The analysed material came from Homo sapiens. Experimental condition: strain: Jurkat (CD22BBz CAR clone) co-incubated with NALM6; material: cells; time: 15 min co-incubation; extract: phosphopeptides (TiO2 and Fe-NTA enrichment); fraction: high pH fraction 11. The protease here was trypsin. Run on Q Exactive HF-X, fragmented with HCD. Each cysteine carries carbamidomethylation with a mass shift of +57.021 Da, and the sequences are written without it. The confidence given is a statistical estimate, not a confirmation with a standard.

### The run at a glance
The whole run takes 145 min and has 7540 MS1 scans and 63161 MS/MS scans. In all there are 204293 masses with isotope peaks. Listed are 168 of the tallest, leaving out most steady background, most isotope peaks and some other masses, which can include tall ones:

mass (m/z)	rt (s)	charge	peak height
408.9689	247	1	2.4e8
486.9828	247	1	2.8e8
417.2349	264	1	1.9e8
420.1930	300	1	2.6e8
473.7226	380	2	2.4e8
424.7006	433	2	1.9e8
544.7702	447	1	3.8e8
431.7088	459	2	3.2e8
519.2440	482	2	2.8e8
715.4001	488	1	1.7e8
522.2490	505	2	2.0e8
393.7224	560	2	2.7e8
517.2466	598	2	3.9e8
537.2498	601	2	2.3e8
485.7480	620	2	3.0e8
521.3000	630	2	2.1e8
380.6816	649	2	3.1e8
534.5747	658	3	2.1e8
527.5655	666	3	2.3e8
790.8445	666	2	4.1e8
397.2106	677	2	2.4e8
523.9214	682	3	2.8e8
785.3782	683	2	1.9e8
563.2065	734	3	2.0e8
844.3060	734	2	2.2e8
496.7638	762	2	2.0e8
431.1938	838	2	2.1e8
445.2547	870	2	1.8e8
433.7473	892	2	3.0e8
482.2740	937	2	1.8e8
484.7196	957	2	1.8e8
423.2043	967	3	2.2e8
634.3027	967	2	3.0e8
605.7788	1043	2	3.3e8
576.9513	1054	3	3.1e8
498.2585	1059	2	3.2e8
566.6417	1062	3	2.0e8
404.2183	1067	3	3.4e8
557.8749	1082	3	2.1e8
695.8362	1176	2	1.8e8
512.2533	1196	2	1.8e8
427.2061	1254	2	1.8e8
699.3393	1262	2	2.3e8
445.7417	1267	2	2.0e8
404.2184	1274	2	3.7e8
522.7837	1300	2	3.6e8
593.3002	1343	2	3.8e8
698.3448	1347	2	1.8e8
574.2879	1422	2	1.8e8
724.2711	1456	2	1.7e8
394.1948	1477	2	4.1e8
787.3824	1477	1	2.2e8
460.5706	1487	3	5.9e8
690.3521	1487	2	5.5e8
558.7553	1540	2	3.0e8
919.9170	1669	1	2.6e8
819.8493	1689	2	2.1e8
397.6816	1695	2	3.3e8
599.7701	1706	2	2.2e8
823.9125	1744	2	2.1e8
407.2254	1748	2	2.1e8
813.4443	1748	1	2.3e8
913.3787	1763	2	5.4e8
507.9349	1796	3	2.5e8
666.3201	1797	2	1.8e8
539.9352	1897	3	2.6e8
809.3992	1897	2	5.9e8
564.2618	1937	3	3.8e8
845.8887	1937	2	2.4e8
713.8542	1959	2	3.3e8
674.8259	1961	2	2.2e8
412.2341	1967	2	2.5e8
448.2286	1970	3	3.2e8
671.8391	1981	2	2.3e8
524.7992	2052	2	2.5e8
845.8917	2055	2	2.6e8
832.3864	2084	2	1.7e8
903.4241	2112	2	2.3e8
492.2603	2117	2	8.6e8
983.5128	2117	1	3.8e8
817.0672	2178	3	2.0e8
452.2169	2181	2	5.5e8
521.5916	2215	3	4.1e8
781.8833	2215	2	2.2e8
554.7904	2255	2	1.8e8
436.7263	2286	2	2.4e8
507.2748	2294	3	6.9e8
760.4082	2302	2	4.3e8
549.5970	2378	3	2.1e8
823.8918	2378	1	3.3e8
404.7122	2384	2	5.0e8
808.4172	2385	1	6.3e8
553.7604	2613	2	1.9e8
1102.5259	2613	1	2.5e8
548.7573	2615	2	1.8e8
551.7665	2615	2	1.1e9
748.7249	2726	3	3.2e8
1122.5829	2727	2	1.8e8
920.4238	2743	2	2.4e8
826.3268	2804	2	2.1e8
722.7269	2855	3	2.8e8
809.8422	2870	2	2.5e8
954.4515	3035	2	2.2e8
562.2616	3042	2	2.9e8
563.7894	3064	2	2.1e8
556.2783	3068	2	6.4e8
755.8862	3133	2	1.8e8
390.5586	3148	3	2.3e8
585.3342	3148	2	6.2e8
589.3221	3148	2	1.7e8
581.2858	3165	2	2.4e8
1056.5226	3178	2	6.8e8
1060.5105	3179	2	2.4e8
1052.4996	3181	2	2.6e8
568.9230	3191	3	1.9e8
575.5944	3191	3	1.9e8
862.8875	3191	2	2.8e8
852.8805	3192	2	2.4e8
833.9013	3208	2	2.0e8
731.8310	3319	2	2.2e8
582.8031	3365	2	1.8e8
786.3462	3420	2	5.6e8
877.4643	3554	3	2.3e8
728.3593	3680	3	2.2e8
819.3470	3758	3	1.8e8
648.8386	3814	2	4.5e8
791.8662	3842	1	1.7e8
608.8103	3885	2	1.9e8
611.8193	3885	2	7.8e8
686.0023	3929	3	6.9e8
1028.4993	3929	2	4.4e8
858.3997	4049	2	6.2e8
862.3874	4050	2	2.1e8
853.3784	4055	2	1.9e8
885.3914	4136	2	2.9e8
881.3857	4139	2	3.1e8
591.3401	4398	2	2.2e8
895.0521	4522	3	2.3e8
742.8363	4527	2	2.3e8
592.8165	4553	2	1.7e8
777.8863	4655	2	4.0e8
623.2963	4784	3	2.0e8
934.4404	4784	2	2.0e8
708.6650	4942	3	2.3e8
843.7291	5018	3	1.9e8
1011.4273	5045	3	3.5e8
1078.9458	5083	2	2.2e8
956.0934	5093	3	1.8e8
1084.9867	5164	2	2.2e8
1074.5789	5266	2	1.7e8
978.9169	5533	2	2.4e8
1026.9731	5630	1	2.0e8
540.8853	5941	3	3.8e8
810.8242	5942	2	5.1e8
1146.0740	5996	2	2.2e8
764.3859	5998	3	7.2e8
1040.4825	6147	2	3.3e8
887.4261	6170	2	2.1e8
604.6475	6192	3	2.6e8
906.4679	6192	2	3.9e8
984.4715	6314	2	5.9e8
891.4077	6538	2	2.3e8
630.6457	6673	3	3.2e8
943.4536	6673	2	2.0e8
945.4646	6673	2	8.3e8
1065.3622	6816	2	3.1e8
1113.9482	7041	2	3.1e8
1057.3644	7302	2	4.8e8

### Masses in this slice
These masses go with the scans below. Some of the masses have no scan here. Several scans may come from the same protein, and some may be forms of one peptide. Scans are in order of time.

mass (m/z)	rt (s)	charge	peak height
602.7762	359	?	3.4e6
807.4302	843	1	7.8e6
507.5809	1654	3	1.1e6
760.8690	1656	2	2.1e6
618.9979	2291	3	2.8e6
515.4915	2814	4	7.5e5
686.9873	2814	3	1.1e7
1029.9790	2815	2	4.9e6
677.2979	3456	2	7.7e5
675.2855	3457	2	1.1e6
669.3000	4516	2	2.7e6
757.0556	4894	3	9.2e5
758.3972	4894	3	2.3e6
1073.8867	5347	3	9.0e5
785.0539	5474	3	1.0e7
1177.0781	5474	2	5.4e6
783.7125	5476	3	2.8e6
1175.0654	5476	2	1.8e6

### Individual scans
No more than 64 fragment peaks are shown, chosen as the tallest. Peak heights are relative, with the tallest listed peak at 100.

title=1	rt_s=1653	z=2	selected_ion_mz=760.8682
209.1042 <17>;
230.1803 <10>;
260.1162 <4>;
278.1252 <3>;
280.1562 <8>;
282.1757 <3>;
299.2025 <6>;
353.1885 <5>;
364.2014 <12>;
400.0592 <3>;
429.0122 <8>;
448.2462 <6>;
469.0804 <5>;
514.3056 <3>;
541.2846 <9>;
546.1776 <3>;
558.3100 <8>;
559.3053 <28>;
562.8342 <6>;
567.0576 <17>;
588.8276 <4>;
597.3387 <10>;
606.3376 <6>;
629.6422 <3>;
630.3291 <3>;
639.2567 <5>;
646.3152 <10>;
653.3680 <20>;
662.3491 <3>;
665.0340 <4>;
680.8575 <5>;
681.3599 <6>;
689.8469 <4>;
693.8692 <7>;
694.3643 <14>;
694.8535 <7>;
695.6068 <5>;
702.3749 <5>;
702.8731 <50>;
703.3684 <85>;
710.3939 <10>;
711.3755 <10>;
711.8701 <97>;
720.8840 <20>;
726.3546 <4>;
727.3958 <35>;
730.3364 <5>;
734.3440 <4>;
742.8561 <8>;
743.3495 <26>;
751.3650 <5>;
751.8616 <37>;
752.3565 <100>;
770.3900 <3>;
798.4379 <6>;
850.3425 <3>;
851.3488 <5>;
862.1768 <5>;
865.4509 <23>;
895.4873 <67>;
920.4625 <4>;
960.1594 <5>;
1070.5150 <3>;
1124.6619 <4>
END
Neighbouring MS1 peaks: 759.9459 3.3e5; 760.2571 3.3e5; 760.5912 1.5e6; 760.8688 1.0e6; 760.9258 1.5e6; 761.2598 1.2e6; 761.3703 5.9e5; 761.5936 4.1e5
Fragment assignments: 653.3680 y6, 865.4509 y8 +PD, 646.3152 y11++ +PR[Label:13C(6)]S[Phospho], 751.3650 y7-NH3, 558.3100 b5-H3PO4, 639.2567 b5-NH3, 770.3900 b7-H3PO4, 850.3425 b7-H2O, 851.3488 b7-NH3, 711.8701 p-H3PO4++, 751.8616 p-H2O++, 752.3565 p-NH3++
Candidate: QTPR[Label:13C(6)]S[Phospho]PDSTANVR[Label:13C(6)]
Posterior probability: 60%
Lower-ranked matches: QT[Phospho]PR[Label:13C(6)]SPDSTANVR[Label:13C(6)] (prob. 5%); none of these (prob. 35%)
Same sequence; the site is what is uncertain.

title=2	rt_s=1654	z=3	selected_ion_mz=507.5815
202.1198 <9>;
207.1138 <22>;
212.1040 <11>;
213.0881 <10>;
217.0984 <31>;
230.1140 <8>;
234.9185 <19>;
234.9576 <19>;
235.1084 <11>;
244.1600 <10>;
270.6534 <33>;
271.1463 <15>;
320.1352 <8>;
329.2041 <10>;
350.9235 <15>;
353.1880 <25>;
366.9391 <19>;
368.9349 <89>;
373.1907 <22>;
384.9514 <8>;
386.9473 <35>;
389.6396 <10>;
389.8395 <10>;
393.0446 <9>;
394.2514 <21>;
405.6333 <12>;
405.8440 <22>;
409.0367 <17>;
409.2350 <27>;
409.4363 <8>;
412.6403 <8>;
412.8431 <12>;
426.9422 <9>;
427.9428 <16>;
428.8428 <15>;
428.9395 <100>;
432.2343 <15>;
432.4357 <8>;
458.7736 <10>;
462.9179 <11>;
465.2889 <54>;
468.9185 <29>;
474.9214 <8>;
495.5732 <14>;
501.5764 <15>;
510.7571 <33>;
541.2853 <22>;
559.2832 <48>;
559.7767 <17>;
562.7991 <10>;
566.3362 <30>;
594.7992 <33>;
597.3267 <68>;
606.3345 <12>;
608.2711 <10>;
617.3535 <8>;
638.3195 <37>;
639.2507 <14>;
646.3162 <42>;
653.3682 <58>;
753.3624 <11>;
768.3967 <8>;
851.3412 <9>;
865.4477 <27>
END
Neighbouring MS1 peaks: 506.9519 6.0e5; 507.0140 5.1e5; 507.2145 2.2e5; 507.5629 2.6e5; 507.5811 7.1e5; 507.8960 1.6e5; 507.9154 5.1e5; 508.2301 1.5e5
Fragment assignments: 394.2514 y3 +NVR[Label:13C(6)], 465.2889 y4 +A, 566.3362 y5 +T, 653.3682 y6 +S, 768.3967 y7 +D, 865.4477 y8 +P, 646.3162 y11++ +PR[Label:13C(6)]S[Phospho], 230.1140 b2 +QT, 597.3267 y11-H3PO4++, 212.1040 b2-H2O, 213.0881 b2-NH3, 320.1352 b5-NH3++, 851.3412 b7-NH3, 202.1198 a2, 474.9214 p-H3PO4+++, 501.5764 p-H2O+++
Candidate: QTPR[Label:13C(6)]S[Phospho]PDSTANVR[Label:13C(6)]
Posterior probability: 98%
Lower-ranked matches: none found

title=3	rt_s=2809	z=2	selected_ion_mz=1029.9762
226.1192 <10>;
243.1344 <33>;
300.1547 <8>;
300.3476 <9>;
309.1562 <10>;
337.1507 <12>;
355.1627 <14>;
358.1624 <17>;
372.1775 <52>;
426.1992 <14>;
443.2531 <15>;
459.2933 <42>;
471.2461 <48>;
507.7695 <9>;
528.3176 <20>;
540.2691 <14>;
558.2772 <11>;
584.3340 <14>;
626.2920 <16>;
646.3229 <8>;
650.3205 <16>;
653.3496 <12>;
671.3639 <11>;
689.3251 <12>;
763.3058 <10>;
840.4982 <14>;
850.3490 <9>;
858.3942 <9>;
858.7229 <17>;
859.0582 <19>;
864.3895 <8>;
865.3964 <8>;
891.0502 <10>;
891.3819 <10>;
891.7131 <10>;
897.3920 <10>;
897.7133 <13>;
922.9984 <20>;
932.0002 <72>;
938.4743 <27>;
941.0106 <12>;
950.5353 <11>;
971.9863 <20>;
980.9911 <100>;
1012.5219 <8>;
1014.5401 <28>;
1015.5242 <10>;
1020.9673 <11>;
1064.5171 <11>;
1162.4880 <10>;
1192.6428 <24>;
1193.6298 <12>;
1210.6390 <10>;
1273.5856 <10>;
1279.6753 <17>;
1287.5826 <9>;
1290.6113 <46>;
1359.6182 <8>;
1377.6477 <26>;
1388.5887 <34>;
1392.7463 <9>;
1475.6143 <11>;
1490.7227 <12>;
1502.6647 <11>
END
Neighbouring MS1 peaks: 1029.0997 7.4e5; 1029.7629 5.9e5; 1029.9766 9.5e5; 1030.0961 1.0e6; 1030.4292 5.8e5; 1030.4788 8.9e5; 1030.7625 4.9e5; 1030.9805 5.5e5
Fragment assignments: 459.2933 y4, 626.2920 y5 +S[Phospho], 938.4743 y8 +PSK, 1162.4880 y10 +GS[Phospho], 1388.5887 y12 +PE, 1475.6143 y13 +S, 243.1344 b2 +IE, 372.1775 b3 +E, 471.2461 b4 +V, 584.3340 b5 +L, 671.3639 b6 +S, 528.3176 y5-H3PO4, 840.4982 y8-H3PO4, 1064.5171 y10-H3PO4, 1290.6113 y12-H3PO4, 1377.6477 y13-H3PO4, 689.3251 y13-H3PO4++, 1490.7227 y14-H3PO4, 653.3496 b6-H2O, 443.2531 a4, 980.9911 p-H3PO4++, 1020.9673 p-H2O++, 358.1624 internal EEV
Candidate: IEEVLSPEGS[Phospho]PSKS[Phospho]PSKK
Posterior probability: 98%
Lower-ranked matches: none found

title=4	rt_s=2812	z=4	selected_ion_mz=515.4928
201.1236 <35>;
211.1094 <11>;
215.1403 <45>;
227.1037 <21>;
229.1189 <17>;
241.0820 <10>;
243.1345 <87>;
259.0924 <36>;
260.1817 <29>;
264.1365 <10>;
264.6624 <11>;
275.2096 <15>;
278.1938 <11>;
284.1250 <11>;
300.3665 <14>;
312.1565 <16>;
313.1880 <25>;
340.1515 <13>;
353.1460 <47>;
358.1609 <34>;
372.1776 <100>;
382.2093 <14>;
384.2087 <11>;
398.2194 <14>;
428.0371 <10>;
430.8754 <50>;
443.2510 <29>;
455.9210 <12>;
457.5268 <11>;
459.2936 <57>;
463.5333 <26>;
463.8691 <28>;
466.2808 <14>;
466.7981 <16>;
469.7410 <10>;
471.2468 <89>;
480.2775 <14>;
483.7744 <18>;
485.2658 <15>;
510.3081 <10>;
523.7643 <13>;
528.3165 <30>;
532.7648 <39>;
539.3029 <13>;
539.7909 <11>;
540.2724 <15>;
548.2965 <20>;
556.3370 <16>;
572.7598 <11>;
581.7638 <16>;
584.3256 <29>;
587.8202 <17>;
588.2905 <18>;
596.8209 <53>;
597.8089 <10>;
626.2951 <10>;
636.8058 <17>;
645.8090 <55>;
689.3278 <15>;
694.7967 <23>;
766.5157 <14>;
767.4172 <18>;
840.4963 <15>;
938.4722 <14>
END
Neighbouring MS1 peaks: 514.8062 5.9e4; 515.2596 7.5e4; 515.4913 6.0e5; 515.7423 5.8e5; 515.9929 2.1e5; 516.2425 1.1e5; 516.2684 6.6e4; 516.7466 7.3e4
The same neutral mass as scan 3, at another charge and at about the same time. Shared peaks include scan 3's b2, b3, b4, b5, y4, y5 and y8.
Fragment assignments: 275.2096 y2 +KK, 459.2936 y4 +PS, 626.2951 y5 +S[Phospho], 938.4722 y8 +PSK, 469.7410 y8++, 694.7967 y12++, 463.5333 y12+++, 243.1345 b2 +IE, 372.1776 b3 +E, 471.2468 b4 +V, 584.3256 b5 +L, 528.3165 y5-H3PO4, 264.6624 y5-H3PO4++, 840.4963 y8-H3PO4, 532.7648 y10-H3PO4++, 645.8090 y12-H3PO4++, 689.3278 y13-H3PO4++, 215.1403 a2, 443.2510 a4, 556.3370 a5, 201.1236 internal LS, 211.1094 internal EV-H2O, 227.1037 internal PE, 229.1189 internal EV, 241.0820 internal EE-H2O, 259.0924 internal EE, 284.1250 internal PEG, 313.1880 internal PSK, 340.1515 internal EEV-H2O, 358.1609 internal EEV, 463.8691 y12+++ isotope
Candidate: IEEVLSPEGS[Phospho]PSKS[Phospho]PSKK
Posterior probability: 98%
Lower-ranked matches: none found

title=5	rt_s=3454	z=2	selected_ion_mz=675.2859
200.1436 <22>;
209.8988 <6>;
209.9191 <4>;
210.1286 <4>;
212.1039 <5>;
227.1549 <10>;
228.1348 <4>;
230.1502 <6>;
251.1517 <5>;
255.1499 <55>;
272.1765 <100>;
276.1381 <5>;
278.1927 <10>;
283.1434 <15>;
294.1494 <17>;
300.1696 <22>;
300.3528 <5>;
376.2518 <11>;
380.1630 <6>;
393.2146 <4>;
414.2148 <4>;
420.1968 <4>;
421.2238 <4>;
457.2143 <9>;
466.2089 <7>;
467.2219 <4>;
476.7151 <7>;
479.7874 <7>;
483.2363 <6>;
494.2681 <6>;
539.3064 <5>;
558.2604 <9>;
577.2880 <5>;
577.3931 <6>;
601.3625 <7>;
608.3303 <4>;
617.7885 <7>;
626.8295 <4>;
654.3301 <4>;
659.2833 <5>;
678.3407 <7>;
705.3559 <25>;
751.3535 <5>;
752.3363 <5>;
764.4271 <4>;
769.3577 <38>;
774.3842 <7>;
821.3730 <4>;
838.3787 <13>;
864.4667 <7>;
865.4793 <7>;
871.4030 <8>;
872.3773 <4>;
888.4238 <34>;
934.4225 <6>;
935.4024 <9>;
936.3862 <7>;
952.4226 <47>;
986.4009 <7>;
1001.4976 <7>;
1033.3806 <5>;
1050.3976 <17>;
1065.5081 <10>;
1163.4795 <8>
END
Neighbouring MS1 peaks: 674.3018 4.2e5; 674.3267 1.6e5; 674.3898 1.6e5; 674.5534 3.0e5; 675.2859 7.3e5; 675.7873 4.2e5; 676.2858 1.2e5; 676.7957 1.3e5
Fragment assignments: 294.1494 y2 +M[Oxidation]K, 457.2143 y3 +Y, 558.2604 y4 +T, 769.3577 y6 +PN, 1050.3976 y8 +NS[Phospho], 1163.4795 y9 +L, 300.1696 b2 +WL, 414.2148 b3 +N, 230.1502 y2-CH4SO, 276.1381 y2-H2O, 393.2146 y3-CH4SO, 705.3559 y6-CH4SO, 751.3535 y6-H2O, 752.3363 y6-NH3, 838.3787 y7-H3PO4, 952.4226 y8-H3PO4, 986.4009 y8-CH4SO, 1033.3806 y8-NH3, 476.7151 y8-H3PO4++, 1065.5081 y9-H3PO4, 483.2363 b4-H3PO4, 272.1765 a2, 212.1039 internal PN, 228.1348 internal LN
Candidate: WLNS[Phospho]PNTYM[Oxidation]K
Posterior probability: 99%
Lower-ranked matches: none found

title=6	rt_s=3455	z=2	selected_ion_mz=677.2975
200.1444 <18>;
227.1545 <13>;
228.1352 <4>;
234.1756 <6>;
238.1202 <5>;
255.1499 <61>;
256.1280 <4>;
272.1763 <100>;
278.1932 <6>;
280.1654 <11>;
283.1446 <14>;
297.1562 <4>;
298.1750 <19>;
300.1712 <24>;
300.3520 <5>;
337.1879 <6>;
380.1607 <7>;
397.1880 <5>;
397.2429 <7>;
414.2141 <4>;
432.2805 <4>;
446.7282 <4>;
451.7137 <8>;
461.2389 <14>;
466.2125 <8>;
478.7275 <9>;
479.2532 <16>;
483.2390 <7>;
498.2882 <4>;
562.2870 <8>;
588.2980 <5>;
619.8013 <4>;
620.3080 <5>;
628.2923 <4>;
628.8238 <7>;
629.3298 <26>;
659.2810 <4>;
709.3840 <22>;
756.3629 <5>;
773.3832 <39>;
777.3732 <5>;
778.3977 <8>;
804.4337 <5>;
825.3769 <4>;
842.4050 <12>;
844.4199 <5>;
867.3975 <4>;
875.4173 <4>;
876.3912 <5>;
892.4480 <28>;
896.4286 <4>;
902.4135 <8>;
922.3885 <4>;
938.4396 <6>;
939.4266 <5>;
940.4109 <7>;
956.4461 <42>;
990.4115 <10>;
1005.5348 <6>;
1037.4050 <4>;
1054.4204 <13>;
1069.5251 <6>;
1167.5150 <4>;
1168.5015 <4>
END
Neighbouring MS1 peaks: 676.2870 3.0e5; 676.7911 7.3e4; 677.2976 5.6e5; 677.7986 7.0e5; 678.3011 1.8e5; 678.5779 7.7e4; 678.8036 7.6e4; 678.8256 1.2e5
Relative to scan 5, this peptide measures about 4.02 Da heavier. The peaks in common include scan 5's b2 and b3. Shifted by that mass: scan 5's y2 to 298.1750, y3 to 461.2389, y4 to 562.2870, y6 to 773.3832, y8 to 1054.4204.
Fragment assignments: 298.1750 y2 +M[Oxidation]K[Label:2H(4)], 461.2389 y3 +Y, 562.2870 y4 +T, 773.3832 y6 +PN, 1054.4204 y8 +NS[Phospho], 1167.5150 y9 +L, 300.1712 b2 +WL, 414.2141 b3 +N, 234.1756 y2-CH4SO, 280.1654 y2-H2O, 397.2429 y3-CH4SO, 498.2882 y4-CH4SO, 709.3840 y6-CH4SO, 756.3629 y6-NH3, 842.4050 y7-H3PO4, 956.4461 y8-H3PO4, 1037.4050 y8-NH3, 478.7275 y8-H3PO4++, 1069.5251 y9-H3PO4, 397.1880 b3-NH3, 483.2390 b4-H3PO4, 272.1763 a2, 228.1352 internal LN
Candidate: WLNS[Phospho]PNTYM[Oxidation]K[Label:2H(4)]
Posterior probability: 99%
Lower-ranked matches: none found

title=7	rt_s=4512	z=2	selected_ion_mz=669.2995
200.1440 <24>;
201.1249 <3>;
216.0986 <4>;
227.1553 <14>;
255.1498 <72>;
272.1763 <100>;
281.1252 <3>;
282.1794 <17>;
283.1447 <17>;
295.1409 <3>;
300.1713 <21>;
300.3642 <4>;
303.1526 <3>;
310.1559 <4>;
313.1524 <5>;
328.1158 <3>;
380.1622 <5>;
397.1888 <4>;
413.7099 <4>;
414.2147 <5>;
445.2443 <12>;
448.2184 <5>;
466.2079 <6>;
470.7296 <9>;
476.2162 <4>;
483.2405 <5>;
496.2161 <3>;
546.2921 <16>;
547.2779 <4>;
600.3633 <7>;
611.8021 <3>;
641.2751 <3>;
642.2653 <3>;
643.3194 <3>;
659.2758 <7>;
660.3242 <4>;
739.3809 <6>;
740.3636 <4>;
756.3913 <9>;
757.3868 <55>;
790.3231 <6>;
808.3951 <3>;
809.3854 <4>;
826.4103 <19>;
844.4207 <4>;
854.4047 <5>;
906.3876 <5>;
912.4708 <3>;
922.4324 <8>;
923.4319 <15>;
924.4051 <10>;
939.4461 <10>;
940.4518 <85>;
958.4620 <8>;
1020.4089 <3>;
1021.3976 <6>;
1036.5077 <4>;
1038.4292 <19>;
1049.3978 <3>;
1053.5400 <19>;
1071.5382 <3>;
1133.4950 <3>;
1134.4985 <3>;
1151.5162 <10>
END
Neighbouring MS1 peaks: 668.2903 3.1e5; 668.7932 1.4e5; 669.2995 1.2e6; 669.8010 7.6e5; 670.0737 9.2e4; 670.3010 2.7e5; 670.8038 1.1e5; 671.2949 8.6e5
Against scan 6, this peptide measures about 16.00 Da lighter. Recurring here: that scan's b2 and b3. Moved by the same mass: scan 6's y2 to 282.1794, y3 to 445.2443, y4 to 546.2921, y6 to 757.3868, y8 to 1038.4292.
Fragment assignments: 282.1794 y2 +MK[Label:2H(4)], 445.2443 y3 +Y, 546.2921 y4 +T, 757.3868 y6 +PN, 1038.4292 y8 +NS[Phospho], 1151.5162 y9 +L, 300.1713 b2 +WL, 414.2147 b3 +N, 739.3809 y6-H2O, 740.3636 y6-NH3, 826.4103 y7-H3PO4, 413.7099 y7-H3PO4++, 940.4518 y8-H3PO4, 1020.4089 y8-H2O, 1021.3976 y8-NH3, 470.7296 y8-H3PO4++, 1053.5400 y9-H3PO4, 1133.4950 y9-H2O, 397.1888 b3-NH3, 483.2405 b4-H3PO4, 272.1763 a2, 216.0986 internal NT, 295.1409 internal PNT-H2O, 313.1524 internal PNT, 476.2162 internal PNTY, 1134.4985 y9-H2O isotope
Candidate: WLNS[Phospho]PNTYMK[Label:2H(4)]
Posterior probability: 99%
Lower-ranked matches: none found

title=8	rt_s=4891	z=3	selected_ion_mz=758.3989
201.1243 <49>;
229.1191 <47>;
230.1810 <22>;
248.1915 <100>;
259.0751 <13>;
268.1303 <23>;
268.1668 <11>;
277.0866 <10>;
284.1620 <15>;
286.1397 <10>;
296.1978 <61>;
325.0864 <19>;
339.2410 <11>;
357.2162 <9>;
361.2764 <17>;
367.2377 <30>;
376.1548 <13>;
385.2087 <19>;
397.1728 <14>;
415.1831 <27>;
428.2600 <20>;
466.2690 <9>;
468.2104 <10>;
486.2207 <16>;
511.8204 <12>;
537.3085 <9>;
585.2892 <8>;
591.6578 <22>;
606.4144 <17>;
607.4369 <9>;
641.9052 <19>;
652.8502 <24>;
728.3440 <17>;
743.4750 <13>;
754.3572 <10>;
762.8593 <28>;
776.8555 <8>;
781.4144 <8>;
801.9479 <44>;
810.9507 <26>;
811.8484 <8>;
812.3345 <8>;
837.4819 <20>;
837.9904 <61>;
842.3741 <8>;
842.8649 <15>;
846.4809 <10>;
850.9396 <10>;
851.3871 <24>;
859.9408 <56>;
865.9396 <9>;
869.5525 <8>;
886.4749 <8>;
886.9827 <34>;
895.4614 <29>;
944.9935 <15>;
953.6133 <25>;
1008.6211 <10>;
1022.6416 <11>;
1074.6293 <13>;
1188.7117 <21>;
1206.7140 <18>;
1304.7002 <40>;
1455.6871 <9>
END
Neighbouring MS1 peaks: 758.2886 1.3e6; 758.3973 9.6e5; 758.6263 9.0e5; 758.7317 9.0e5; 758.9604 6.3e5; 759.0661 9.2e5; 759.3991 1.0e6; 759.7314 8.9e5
Fragment assignments: 606.4144 y5, 743.4750 y6 +H, 953.6133 y8 +PL, 1304.7002 y11 +PSS[Phospho], 652.8502 y11++, 859.9408 y15++, 895.4614 y16++ +A, 944.9935 y17++ +V, 286.1397 b3 +TSP, 385.2087 b4 +V, 1022.6416 y9-H3PO4, 511.8204 y9-H3PO4++, 1206.7140 y11-H3PO4, 810.9507 y15-H3PO4++, 850.9396 y15-H2O++, 268.1303 b3-H2O, 466.2690 b5-H2O, 537.3085 b6-H2O, 357.2162 a4, 268.1668 internal VAP, 284.1620 internal SPV, 296.1978 internal PVV, 367.2377 internal PVVA, 415.1831 internal PTSE
Candidate: TSPVVAPTSEPSS[Phospho]PLHTQLLK[Label:2H(4)]
Posterior probability: 90%
Lower-ranked matches: none found

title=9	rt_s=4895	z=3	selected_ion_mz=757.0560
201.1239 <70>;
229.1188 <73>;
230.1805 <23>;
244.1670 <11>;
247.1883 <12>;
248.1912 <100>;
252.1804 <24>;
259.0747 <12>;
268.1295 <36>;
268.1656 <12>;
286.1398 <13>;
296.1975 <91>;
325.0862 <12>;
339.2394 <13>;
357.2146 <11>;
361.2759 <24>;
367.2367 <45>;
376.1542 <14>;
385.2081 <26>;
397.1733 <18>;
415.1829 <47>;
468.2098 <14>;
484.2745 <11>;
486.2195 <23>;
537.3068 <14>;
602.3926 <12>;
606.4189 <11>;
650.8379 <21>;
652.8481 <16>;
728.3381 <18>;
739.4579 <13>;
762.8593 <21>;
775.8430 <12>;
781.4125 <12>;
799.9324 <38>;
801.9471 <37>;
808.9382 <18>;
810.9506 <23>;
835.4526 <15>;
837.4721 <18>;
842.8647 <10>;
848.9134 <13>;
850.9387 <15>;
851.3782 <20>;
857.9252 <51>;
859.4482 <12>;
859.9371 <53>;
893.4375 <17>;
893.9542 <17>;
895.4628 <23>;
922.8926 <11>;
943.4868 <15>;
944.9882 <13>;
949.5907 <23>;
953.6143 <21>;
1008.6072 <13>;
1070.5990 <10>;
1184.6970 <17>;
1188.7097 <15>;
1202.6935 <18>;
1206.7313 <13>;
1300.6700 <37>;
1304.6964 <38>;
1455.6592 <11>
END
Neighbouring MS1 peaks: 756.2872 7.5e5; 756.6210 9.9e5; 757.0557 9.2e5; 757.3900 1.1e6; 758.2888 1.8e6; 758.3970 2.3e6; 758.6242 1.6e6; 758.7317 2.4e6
Compared with scan 8, this peptide measures about 4.03 Da lighter. The peaks in common include that scan's b3 and b4. Shifted by that mass, divided by the ion's charge: that scan's y5 to 602.3926, y6 to 739.4579, y8 to 949.5907, y11 to 1300.6700, y11++ to 650.8379.
Fragment assignments: 602.3926 y5, 739.4579 y6 +H, 949.5907 y8 +PL, 1300.6700 y11 +PSS[Phospho], 650.8379 y11++, 857.9252 y15++, 893.4375 y16++ +A, 286.1398 b3 +TSP, 385.2081 b4 +V, 484.2745 b5 +V, 1202.6935 y11-H3PO4, 808.9382 y15-H3PO4++, 848.9134 y15-H2O++, 268.1295 b3-H2O, 537.3068 b6-H2O, 357.2146 a4, 268.1656 internal VAP, 296.1975 internal PVV, 367.2367 internal PVVA, 415.1829 internal PTSE
Candidate: TSPVVAPTSEPSS[Phospho]PLHTQLLK
Posterior probability: 80%
Lower-ranked matches: TSPVVAPTSEPS[Phospho]SPLHTQLLK (prob. 10%)
Same sequence; the site is what is uncertain.

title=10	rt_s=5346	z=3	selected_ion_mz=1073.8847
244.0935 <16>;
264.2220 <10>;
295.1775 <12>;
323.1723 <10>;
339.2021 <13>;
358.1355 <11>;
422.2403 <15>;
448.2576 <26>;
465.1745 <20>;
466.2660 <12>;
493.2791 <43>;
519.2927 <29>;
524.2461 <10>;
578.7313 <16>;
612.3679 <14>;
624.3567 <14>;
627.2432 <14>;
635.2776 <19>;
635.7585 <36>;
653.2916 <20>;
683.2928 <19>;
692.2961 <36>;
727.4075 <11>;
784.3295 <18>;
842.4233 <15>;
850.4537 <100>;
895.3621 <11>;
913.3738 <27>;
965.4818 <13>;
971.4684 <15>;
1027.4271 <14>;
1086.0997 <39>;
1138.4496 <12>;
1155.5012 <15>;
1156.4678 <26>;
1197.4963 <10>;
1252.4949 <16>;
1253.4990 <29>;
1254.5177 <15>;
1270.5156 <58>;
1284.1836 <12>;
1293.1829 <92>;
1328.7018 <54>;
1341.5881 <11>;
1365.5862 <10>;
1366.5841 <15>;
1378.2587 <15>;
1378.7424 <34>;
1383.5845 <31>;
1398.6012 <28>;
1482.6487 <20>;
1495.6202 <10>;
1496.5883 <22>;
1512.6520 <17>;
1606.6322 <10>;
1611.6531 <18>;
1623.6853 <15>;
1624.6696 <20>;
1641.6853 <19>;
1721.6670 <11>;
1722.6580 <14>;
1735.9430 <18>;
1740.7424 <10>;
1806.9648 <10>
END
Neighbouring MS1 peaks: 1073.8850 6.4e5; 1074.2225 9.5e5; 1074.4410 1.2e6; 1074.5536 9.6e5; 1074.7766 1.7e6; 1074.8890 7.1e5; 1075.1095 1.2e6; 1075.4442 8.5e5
Fragment assignments: 624.3567 y5, 850.4537 y7 +PE, 965.4818 y8 +D, 1086.0997 y19++, 1293.1829 y23++, 1328.7018 y24++ +A, 465.1745 b4, 635.2776 b6 +VA, 1284.1836 y23-H2O++, 466.2660 b5-H3PO4
Candidate: TS[Phospho]PVVAPTSEPSSPLHTQLLK[Label:2H(4)]DPEPAFQR[Label:13C(6)]
Posterior probability: 75%
Lower-ranked matches: T[Phospho]SPVVAPTSEPSSPLHTQLLK[Label:2H(4)]DPEPAFQR[Label:13C(6)] (prob. 15%)
Same sequence; the site is what is uncertain.

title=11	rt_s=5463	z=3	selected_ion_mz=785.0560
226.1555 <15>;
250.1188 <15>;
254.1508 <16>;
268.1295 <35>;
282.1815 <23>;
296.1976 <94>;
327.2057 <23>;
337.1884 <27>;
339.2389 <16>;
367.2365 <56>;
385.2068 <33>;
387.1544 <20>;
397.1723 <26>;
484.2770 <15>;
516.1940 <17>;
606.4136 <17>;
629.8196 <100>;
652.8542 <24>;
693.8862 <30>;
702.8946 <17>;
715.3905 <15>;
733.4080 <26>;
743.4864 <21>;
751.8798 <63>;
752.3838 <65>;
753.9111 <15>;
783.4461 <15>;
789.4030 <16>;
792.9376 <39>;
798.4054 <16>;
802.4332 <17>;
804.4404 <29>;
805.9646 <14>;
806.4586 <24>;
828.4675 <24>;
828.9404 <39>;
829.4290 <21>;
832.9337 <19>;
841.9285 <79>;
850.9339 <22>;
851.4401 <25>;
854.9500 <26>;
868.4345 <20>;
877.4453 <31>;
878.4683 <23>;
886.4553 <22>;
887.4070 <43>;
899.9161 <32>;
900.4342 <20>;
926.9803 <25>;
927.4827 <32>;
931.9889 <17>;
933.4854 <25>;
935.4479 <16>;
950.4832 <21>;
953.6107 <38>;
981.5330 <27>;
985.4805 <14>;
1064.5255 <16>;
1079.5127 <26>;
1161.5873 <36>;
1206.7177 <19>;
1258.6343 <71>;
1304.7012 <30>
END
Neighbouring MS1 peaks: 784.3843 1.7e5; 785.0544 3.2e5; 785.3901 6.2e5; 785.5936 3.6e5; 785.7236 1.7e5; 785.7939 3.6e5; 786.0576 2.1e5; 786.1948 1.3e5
Relative to scan 8, this peptide measures about 79.97 Da heavier. Shared peaks include scan 8's b4, y5, y8, y11 and y11++. Moved by the same mass, divided by the ion's charge: scan 8's y15++ to 899.9161, y16++ to 935.4479.
Fragment assignments: 606.4136 y5, 953.6107 y8 +PLH, 1304.7012 y11 +PSS[Phospho], 652.8542 y11++, 899.9161 y15++, 935.4479 y16++ +A, 385.2068 b4, 484.2770 b5 +V, 1206.7177 y11-H3PO4, 751.8798 y13-H3PO4++, 850.9339 y15-H3PO4++, 886.4553 y16-H3PO4++, 268.1295 b3-H2O, 752.3838 p-H3PO4+++, 296.1976 internal PVV, 367.2365 internal PVVA, 851.4401 y15-H3PO4++ isotope
Candidate: TSPVVAPTS[Phospho]EPSS[Phospho]PLHTQLLK[Label:2H(4)]
Posterior probability: 75%
Lower-ranked matches: TSPVVAPTS[Phospho]EPS[Phospho]SPLHTQLLK[Label:2H(4)] (prob. 10%); none of these (prob. 15%)
Same sequence; the site is what is uncertain.

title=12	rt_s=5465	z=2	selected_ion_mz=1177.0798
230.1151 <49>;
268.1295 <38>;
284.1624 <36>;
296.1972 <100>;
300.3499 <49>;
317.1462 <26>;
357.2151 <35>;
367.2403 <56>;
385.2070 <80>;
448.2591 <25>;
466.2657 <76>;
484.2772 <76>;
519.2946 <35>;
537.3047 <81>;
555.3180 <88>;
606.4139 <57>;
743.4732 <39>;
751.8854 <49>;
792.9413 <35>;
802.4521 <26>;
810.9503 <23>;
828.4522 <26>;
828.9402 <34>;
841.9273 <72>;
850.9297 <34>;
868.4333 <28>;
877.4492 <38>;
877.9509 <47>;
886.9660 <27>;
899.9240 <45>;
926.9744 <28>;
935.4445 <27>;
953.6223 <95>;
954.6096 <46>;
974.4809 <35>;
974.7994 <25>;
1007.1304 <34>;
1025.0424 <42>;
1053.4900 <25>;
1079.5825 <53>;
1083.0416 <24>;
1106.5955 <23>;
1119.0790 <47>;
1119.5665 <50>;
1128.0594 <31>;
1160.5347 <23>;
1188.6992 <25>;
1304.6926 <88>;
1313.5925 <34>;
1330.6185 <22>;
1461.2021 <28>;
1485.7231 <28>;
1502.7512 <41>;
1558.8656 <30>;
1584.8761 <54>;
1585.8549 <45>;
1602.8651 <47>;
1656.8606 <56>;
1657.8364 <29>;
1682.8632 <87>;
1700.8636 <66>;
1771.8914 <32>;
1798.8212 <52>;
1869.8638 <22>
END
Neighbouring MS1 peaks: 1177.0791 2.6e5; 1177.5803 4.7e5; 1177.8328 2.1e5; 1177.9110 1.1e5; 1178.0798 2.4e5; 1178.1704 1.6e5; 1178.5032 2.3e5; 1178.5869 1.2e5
Against scan 8, this peptide measures about 79.97 Da heavier. Shared peaks include that scan's b4, y5, y6, y8 and y11. Shifted by that mass, divided by the ion's charge: that scan's y15++ to 899.9240, y16++ to 935.4445.
Fragment assignments: 606.4139 y5, 743.4732 y6 +H, 953.6223 y8 +PL, 1304.6926 y11 +PSS[Phospho], 1798.8212 y15, 899.9240 y15++, 1869.8638 y16 +A, 935.4445 y16++, 1083.0416 y19++ +PVV, 385.2070 b4, 484.2772 b5 +V, 555.3180 b6 +A, 1502.7512 y13-H3PO4, 751.8854 y13-H3PO4++, 1700.8636 y15-H3PO4, 850.9297 y15-H3PO4++, 1771.8914 y16-H3PO4, 268.1295 b3-H2O, 466.2657 b5-H2O, 537.3047 b6-H2O, 357.2151 a4, 284.1624 internal SPV, 296.1972 internal PVV
Candidate: TSPVVAPTS[Phospho]EPSS[Phospho]PLHTQLLK[Label:2H(4)]
Posterior probability: 70%
Lower-ranked matches: TSPVVAPTS[Phospho]EPS[Phospho]SPLHTQLLK[Label:2H(4)] (prob. 5%); TSPVVAPT[Phospho]SEPSS[Phospho]PLHTQLLK[Label:2H(4)] (prob. 5%); none of these (prob. 20%)
Same sequence; the site is what is uncertain.

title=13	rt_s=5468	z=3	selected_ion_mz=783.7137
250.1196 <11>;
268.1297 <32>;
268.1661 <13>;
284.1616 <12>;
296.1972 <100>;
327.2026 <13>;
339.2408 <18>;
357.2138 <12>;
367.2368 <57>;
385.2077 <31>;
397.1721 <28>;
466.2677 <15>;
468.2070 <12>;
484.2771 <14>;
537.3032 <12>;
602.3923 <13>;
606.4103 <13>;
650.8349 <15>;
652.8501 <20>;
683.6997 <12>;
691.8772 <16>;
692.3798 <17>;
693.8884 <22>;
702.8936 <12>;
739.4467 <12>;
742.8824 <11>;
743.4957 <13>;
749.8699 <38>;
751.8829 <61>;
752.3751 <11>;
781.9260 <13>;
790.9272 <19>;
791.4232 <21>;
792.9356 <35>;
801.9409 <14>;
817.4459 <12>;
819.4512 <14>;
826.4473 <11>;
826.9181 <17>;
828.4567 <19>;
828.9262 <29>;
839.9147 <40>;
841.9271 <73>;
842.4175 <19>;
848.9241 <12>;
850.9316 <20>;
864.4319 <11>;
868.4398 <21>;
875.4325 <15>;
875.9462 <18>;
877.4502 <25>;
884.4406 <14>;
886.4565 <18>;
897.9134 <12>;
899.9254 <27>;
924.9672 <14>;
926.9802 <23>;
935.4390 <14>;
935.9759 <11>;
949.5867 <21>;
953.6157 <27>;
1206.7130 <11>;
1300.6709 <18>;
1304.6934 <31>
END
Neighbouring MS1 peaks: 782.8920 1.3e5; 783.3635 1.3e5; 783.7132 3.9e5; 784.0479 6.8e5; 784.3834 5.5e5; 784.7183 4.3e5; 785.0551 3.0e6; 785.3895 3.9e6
Fragment assignments: 602.3923 y5, 739.4467 y6 +H, 949.5867 y8 +PL, 1300.6709 y11 +PSS[Phospho], 650.8349 y11++, 897.9134 y15++, 385.2077 b4, 484.2771 b5 +V, 749.8699 y13-H3PO4++, 848.9241 y15-H3PO4++, 884.4406 y16-H3PO4++, 268.1297 b3-H2O, 466.2677 b5-H2O, 537.3032 b6-H2O, 357.2138 a4
Candidate: TSPVVAPTS[Phospho]EPSS[Phospho]PLHTQLLK
Posterior probability: 70%
Lower-ranked matches: TSPVVAPTS[Phospho]EPS[Phospho]SPLHTQLLK (prob. 15%); none of these (prob. 15%)
Same sequence; the site is what is uncertain.

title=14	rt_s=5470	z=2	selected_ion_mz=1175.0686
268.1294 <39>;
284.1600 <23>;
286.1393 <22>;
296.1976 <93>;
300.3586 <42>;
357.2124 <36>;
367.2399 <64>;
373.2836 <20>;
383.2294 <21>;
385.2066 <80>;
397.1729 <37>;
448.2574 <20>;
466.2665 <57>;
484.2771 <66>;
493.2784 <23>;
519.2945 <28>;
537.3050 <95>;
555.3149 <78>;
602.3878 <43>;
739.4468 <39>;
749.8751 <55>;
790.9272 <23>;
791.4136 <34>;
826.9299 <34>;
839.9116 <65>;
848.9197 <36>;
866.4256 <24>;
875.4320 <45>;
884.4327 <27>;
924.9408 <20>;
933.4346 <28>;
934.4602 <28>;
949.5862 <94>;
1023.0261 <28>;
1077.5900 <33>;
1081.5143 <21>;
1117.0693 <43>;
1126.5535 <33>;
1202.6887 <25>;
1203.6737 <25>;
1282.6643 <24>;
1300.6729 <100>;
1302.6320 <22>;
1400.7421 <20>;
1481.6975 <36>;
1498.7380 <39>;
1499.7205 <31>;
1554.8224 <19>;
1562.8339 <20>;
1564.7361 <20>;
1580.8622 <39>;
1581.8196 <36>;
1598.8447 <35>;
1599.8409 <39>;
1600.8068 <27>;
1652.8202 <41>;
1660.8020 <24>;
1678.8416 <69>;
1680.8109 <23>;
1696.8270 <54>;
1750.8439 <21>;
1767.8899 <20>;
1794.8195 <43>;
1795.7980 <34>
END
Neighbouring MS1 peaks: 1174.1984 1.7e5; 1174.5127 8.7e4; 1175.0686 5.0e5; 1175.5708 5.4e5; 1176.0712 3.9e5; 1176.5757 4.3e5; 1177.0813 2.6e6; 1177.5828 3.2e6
Compared with scan 8, the neutral mass is about 75.95 Da heavier. The peaks in common include scan 8's b3 and b4. Shifted by that mass, divided by the ion's charge: that scan's y16++ to 933.4346.
Fragment assignments: 373.2836 y3 +LLK, 602.3878 y5 +TQ, 739.4468 y6 +H, 949.5862 y8 +PL, 1300.6729 y11 +PSS[Phospho], 1794.8195 y15, 933.4346 y16++ +A, 286.1393 b3 +TSP, 385.2066 b4 +V, 484.2771 b5 +V, 555.3149 b6 +A, 1202.6887 y11-H3PO4, 1282.6643 y11-H2O, 1498.7380 y13-H3PO4, 749.8751 y13-H3PO4++, 1696.8270 y15-H3PO4, 848.9197 y15-H3PO4++, 1767.8899 y16-H3PO4, 884.4327 y16-H3PO4++, 268.1294 b3-H2O, 466.2665 b5-H2O, 537.3050 b6-H2O, 357.2124 a4, 284.1600 internal SPV, 296.1976 internal PVV, 383.2294 internal SPVV
Candidate: TSPVVAPTS[Phospho]EPSS[Phospho]PLHTQLLK
Posterior probability: 90%
Lower-ranked matches: TSPVVAPT[Phospho]SEPSS[Phospho]PLHTQLLK (prob. 5%)
Same sequence; the site is what is uncertain.

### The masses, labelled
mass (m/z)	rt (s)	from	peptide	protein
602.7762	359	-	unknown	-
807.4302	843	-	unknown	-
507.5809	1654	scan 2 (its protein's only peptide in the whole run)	QTPR[Label:13C(6)]S[Phospho]PDSTANVR[Label:13C(6)]	SRGAP2 (or a close relative) (rests on one peptide)
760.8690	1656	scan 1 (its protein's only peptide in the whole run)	QTPR[Label:13C(6)]S[Phospho]PDSTANVR[Label:13C(6)] (uncertain)	SRGAP2 (or a close relative), if the peptide is right (rests on one peptide)
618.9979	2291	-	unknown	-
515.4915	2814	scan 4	IEEVLSPEGS[Phospho]PSKS[Phospho]PSKK	ADD3
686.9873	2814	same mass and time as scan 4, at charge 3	IEEVLSPEGS[Phospho]PSKS[Phospho]PSKK	ADD3
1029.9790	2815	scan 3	IEEVLSPEGS[Phospho]PSKS[Phospho]PSKK	ADD3
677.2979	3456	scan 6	WLNS[Phospho]PNTYM[Oxidation]K[Label:2H(4)]	ADD3
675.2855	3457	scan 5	WLNS[Phospho]PNTYM[Oxidation]K	ADD3
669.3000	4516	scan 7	WLNS[Phospho]PNTYMK[Label:2H(4)]	ADD3
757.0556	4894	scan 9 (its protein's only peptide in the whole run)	TSPVVAPTSEPSS[Phospho]PLHTQLLK (site uncertain)	SRGAP2 (rests on one peptide)
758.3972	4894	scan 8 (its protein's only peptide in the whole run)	TSPVVAPTSEPSS[Phospho]PLHTQLLK[Label:2H(4)]	SRGAP2 (rests on one peptide)
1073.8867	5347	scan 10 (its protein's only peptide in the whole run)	TS[Phospho]PVVAPTSEPSSPLHTQLLK[Label:2H(4)]DPEPAFQR[Label:13C(6)] (site uncertain)	SRGAP2 (rests on one peptide)
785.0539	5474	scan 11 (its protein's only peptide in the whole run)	TSPVVAPTS[Phospho]EPSS[Phospho]PLHTQLLK[Label:2H(4)] (site uncertain)	SRGAP2 (rests on one peptide)
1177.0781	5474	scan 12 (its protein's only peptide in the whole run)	TSPVVAPTS[Phospho]EPSS[Phospho]PLHTQLLK[Label:2H(4)] (site uncertain)	SRGAP2 (rests on one peptide)
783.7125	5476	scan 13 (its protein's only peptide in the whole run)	TSPVVAPTS[Phospho]EPSS[Phospho]PLHTQLLK (site uncertain)	SRGAP2 (rests on one peptide)
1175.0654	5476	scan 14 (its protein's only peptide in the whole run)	TSPVVAPTS[Phospho]EPSS[Phospho]PLHTQLLK (site uncertain)	SRGAP2 (rests on one peptide)

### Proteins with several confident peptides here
- Scans 2, 8, 9, 10, 11, 12, 13 and 14: 3 peptides of SLIT-ROBO Rho GTPase-activating protein 2 (SRGAP2, O75044). These scans cover residues 202-214 and 982-1010 of its 1071 residues. 1 of the peptides could also come from a close relative. Scan 1 may belong here too.
- Scans 3, 4, 5, 6 and 7: 2 peptides of Gamma-adducin (ADD3, Q9UEY8). These scans cover residues 439-448 and 668-685 of its 706 residues.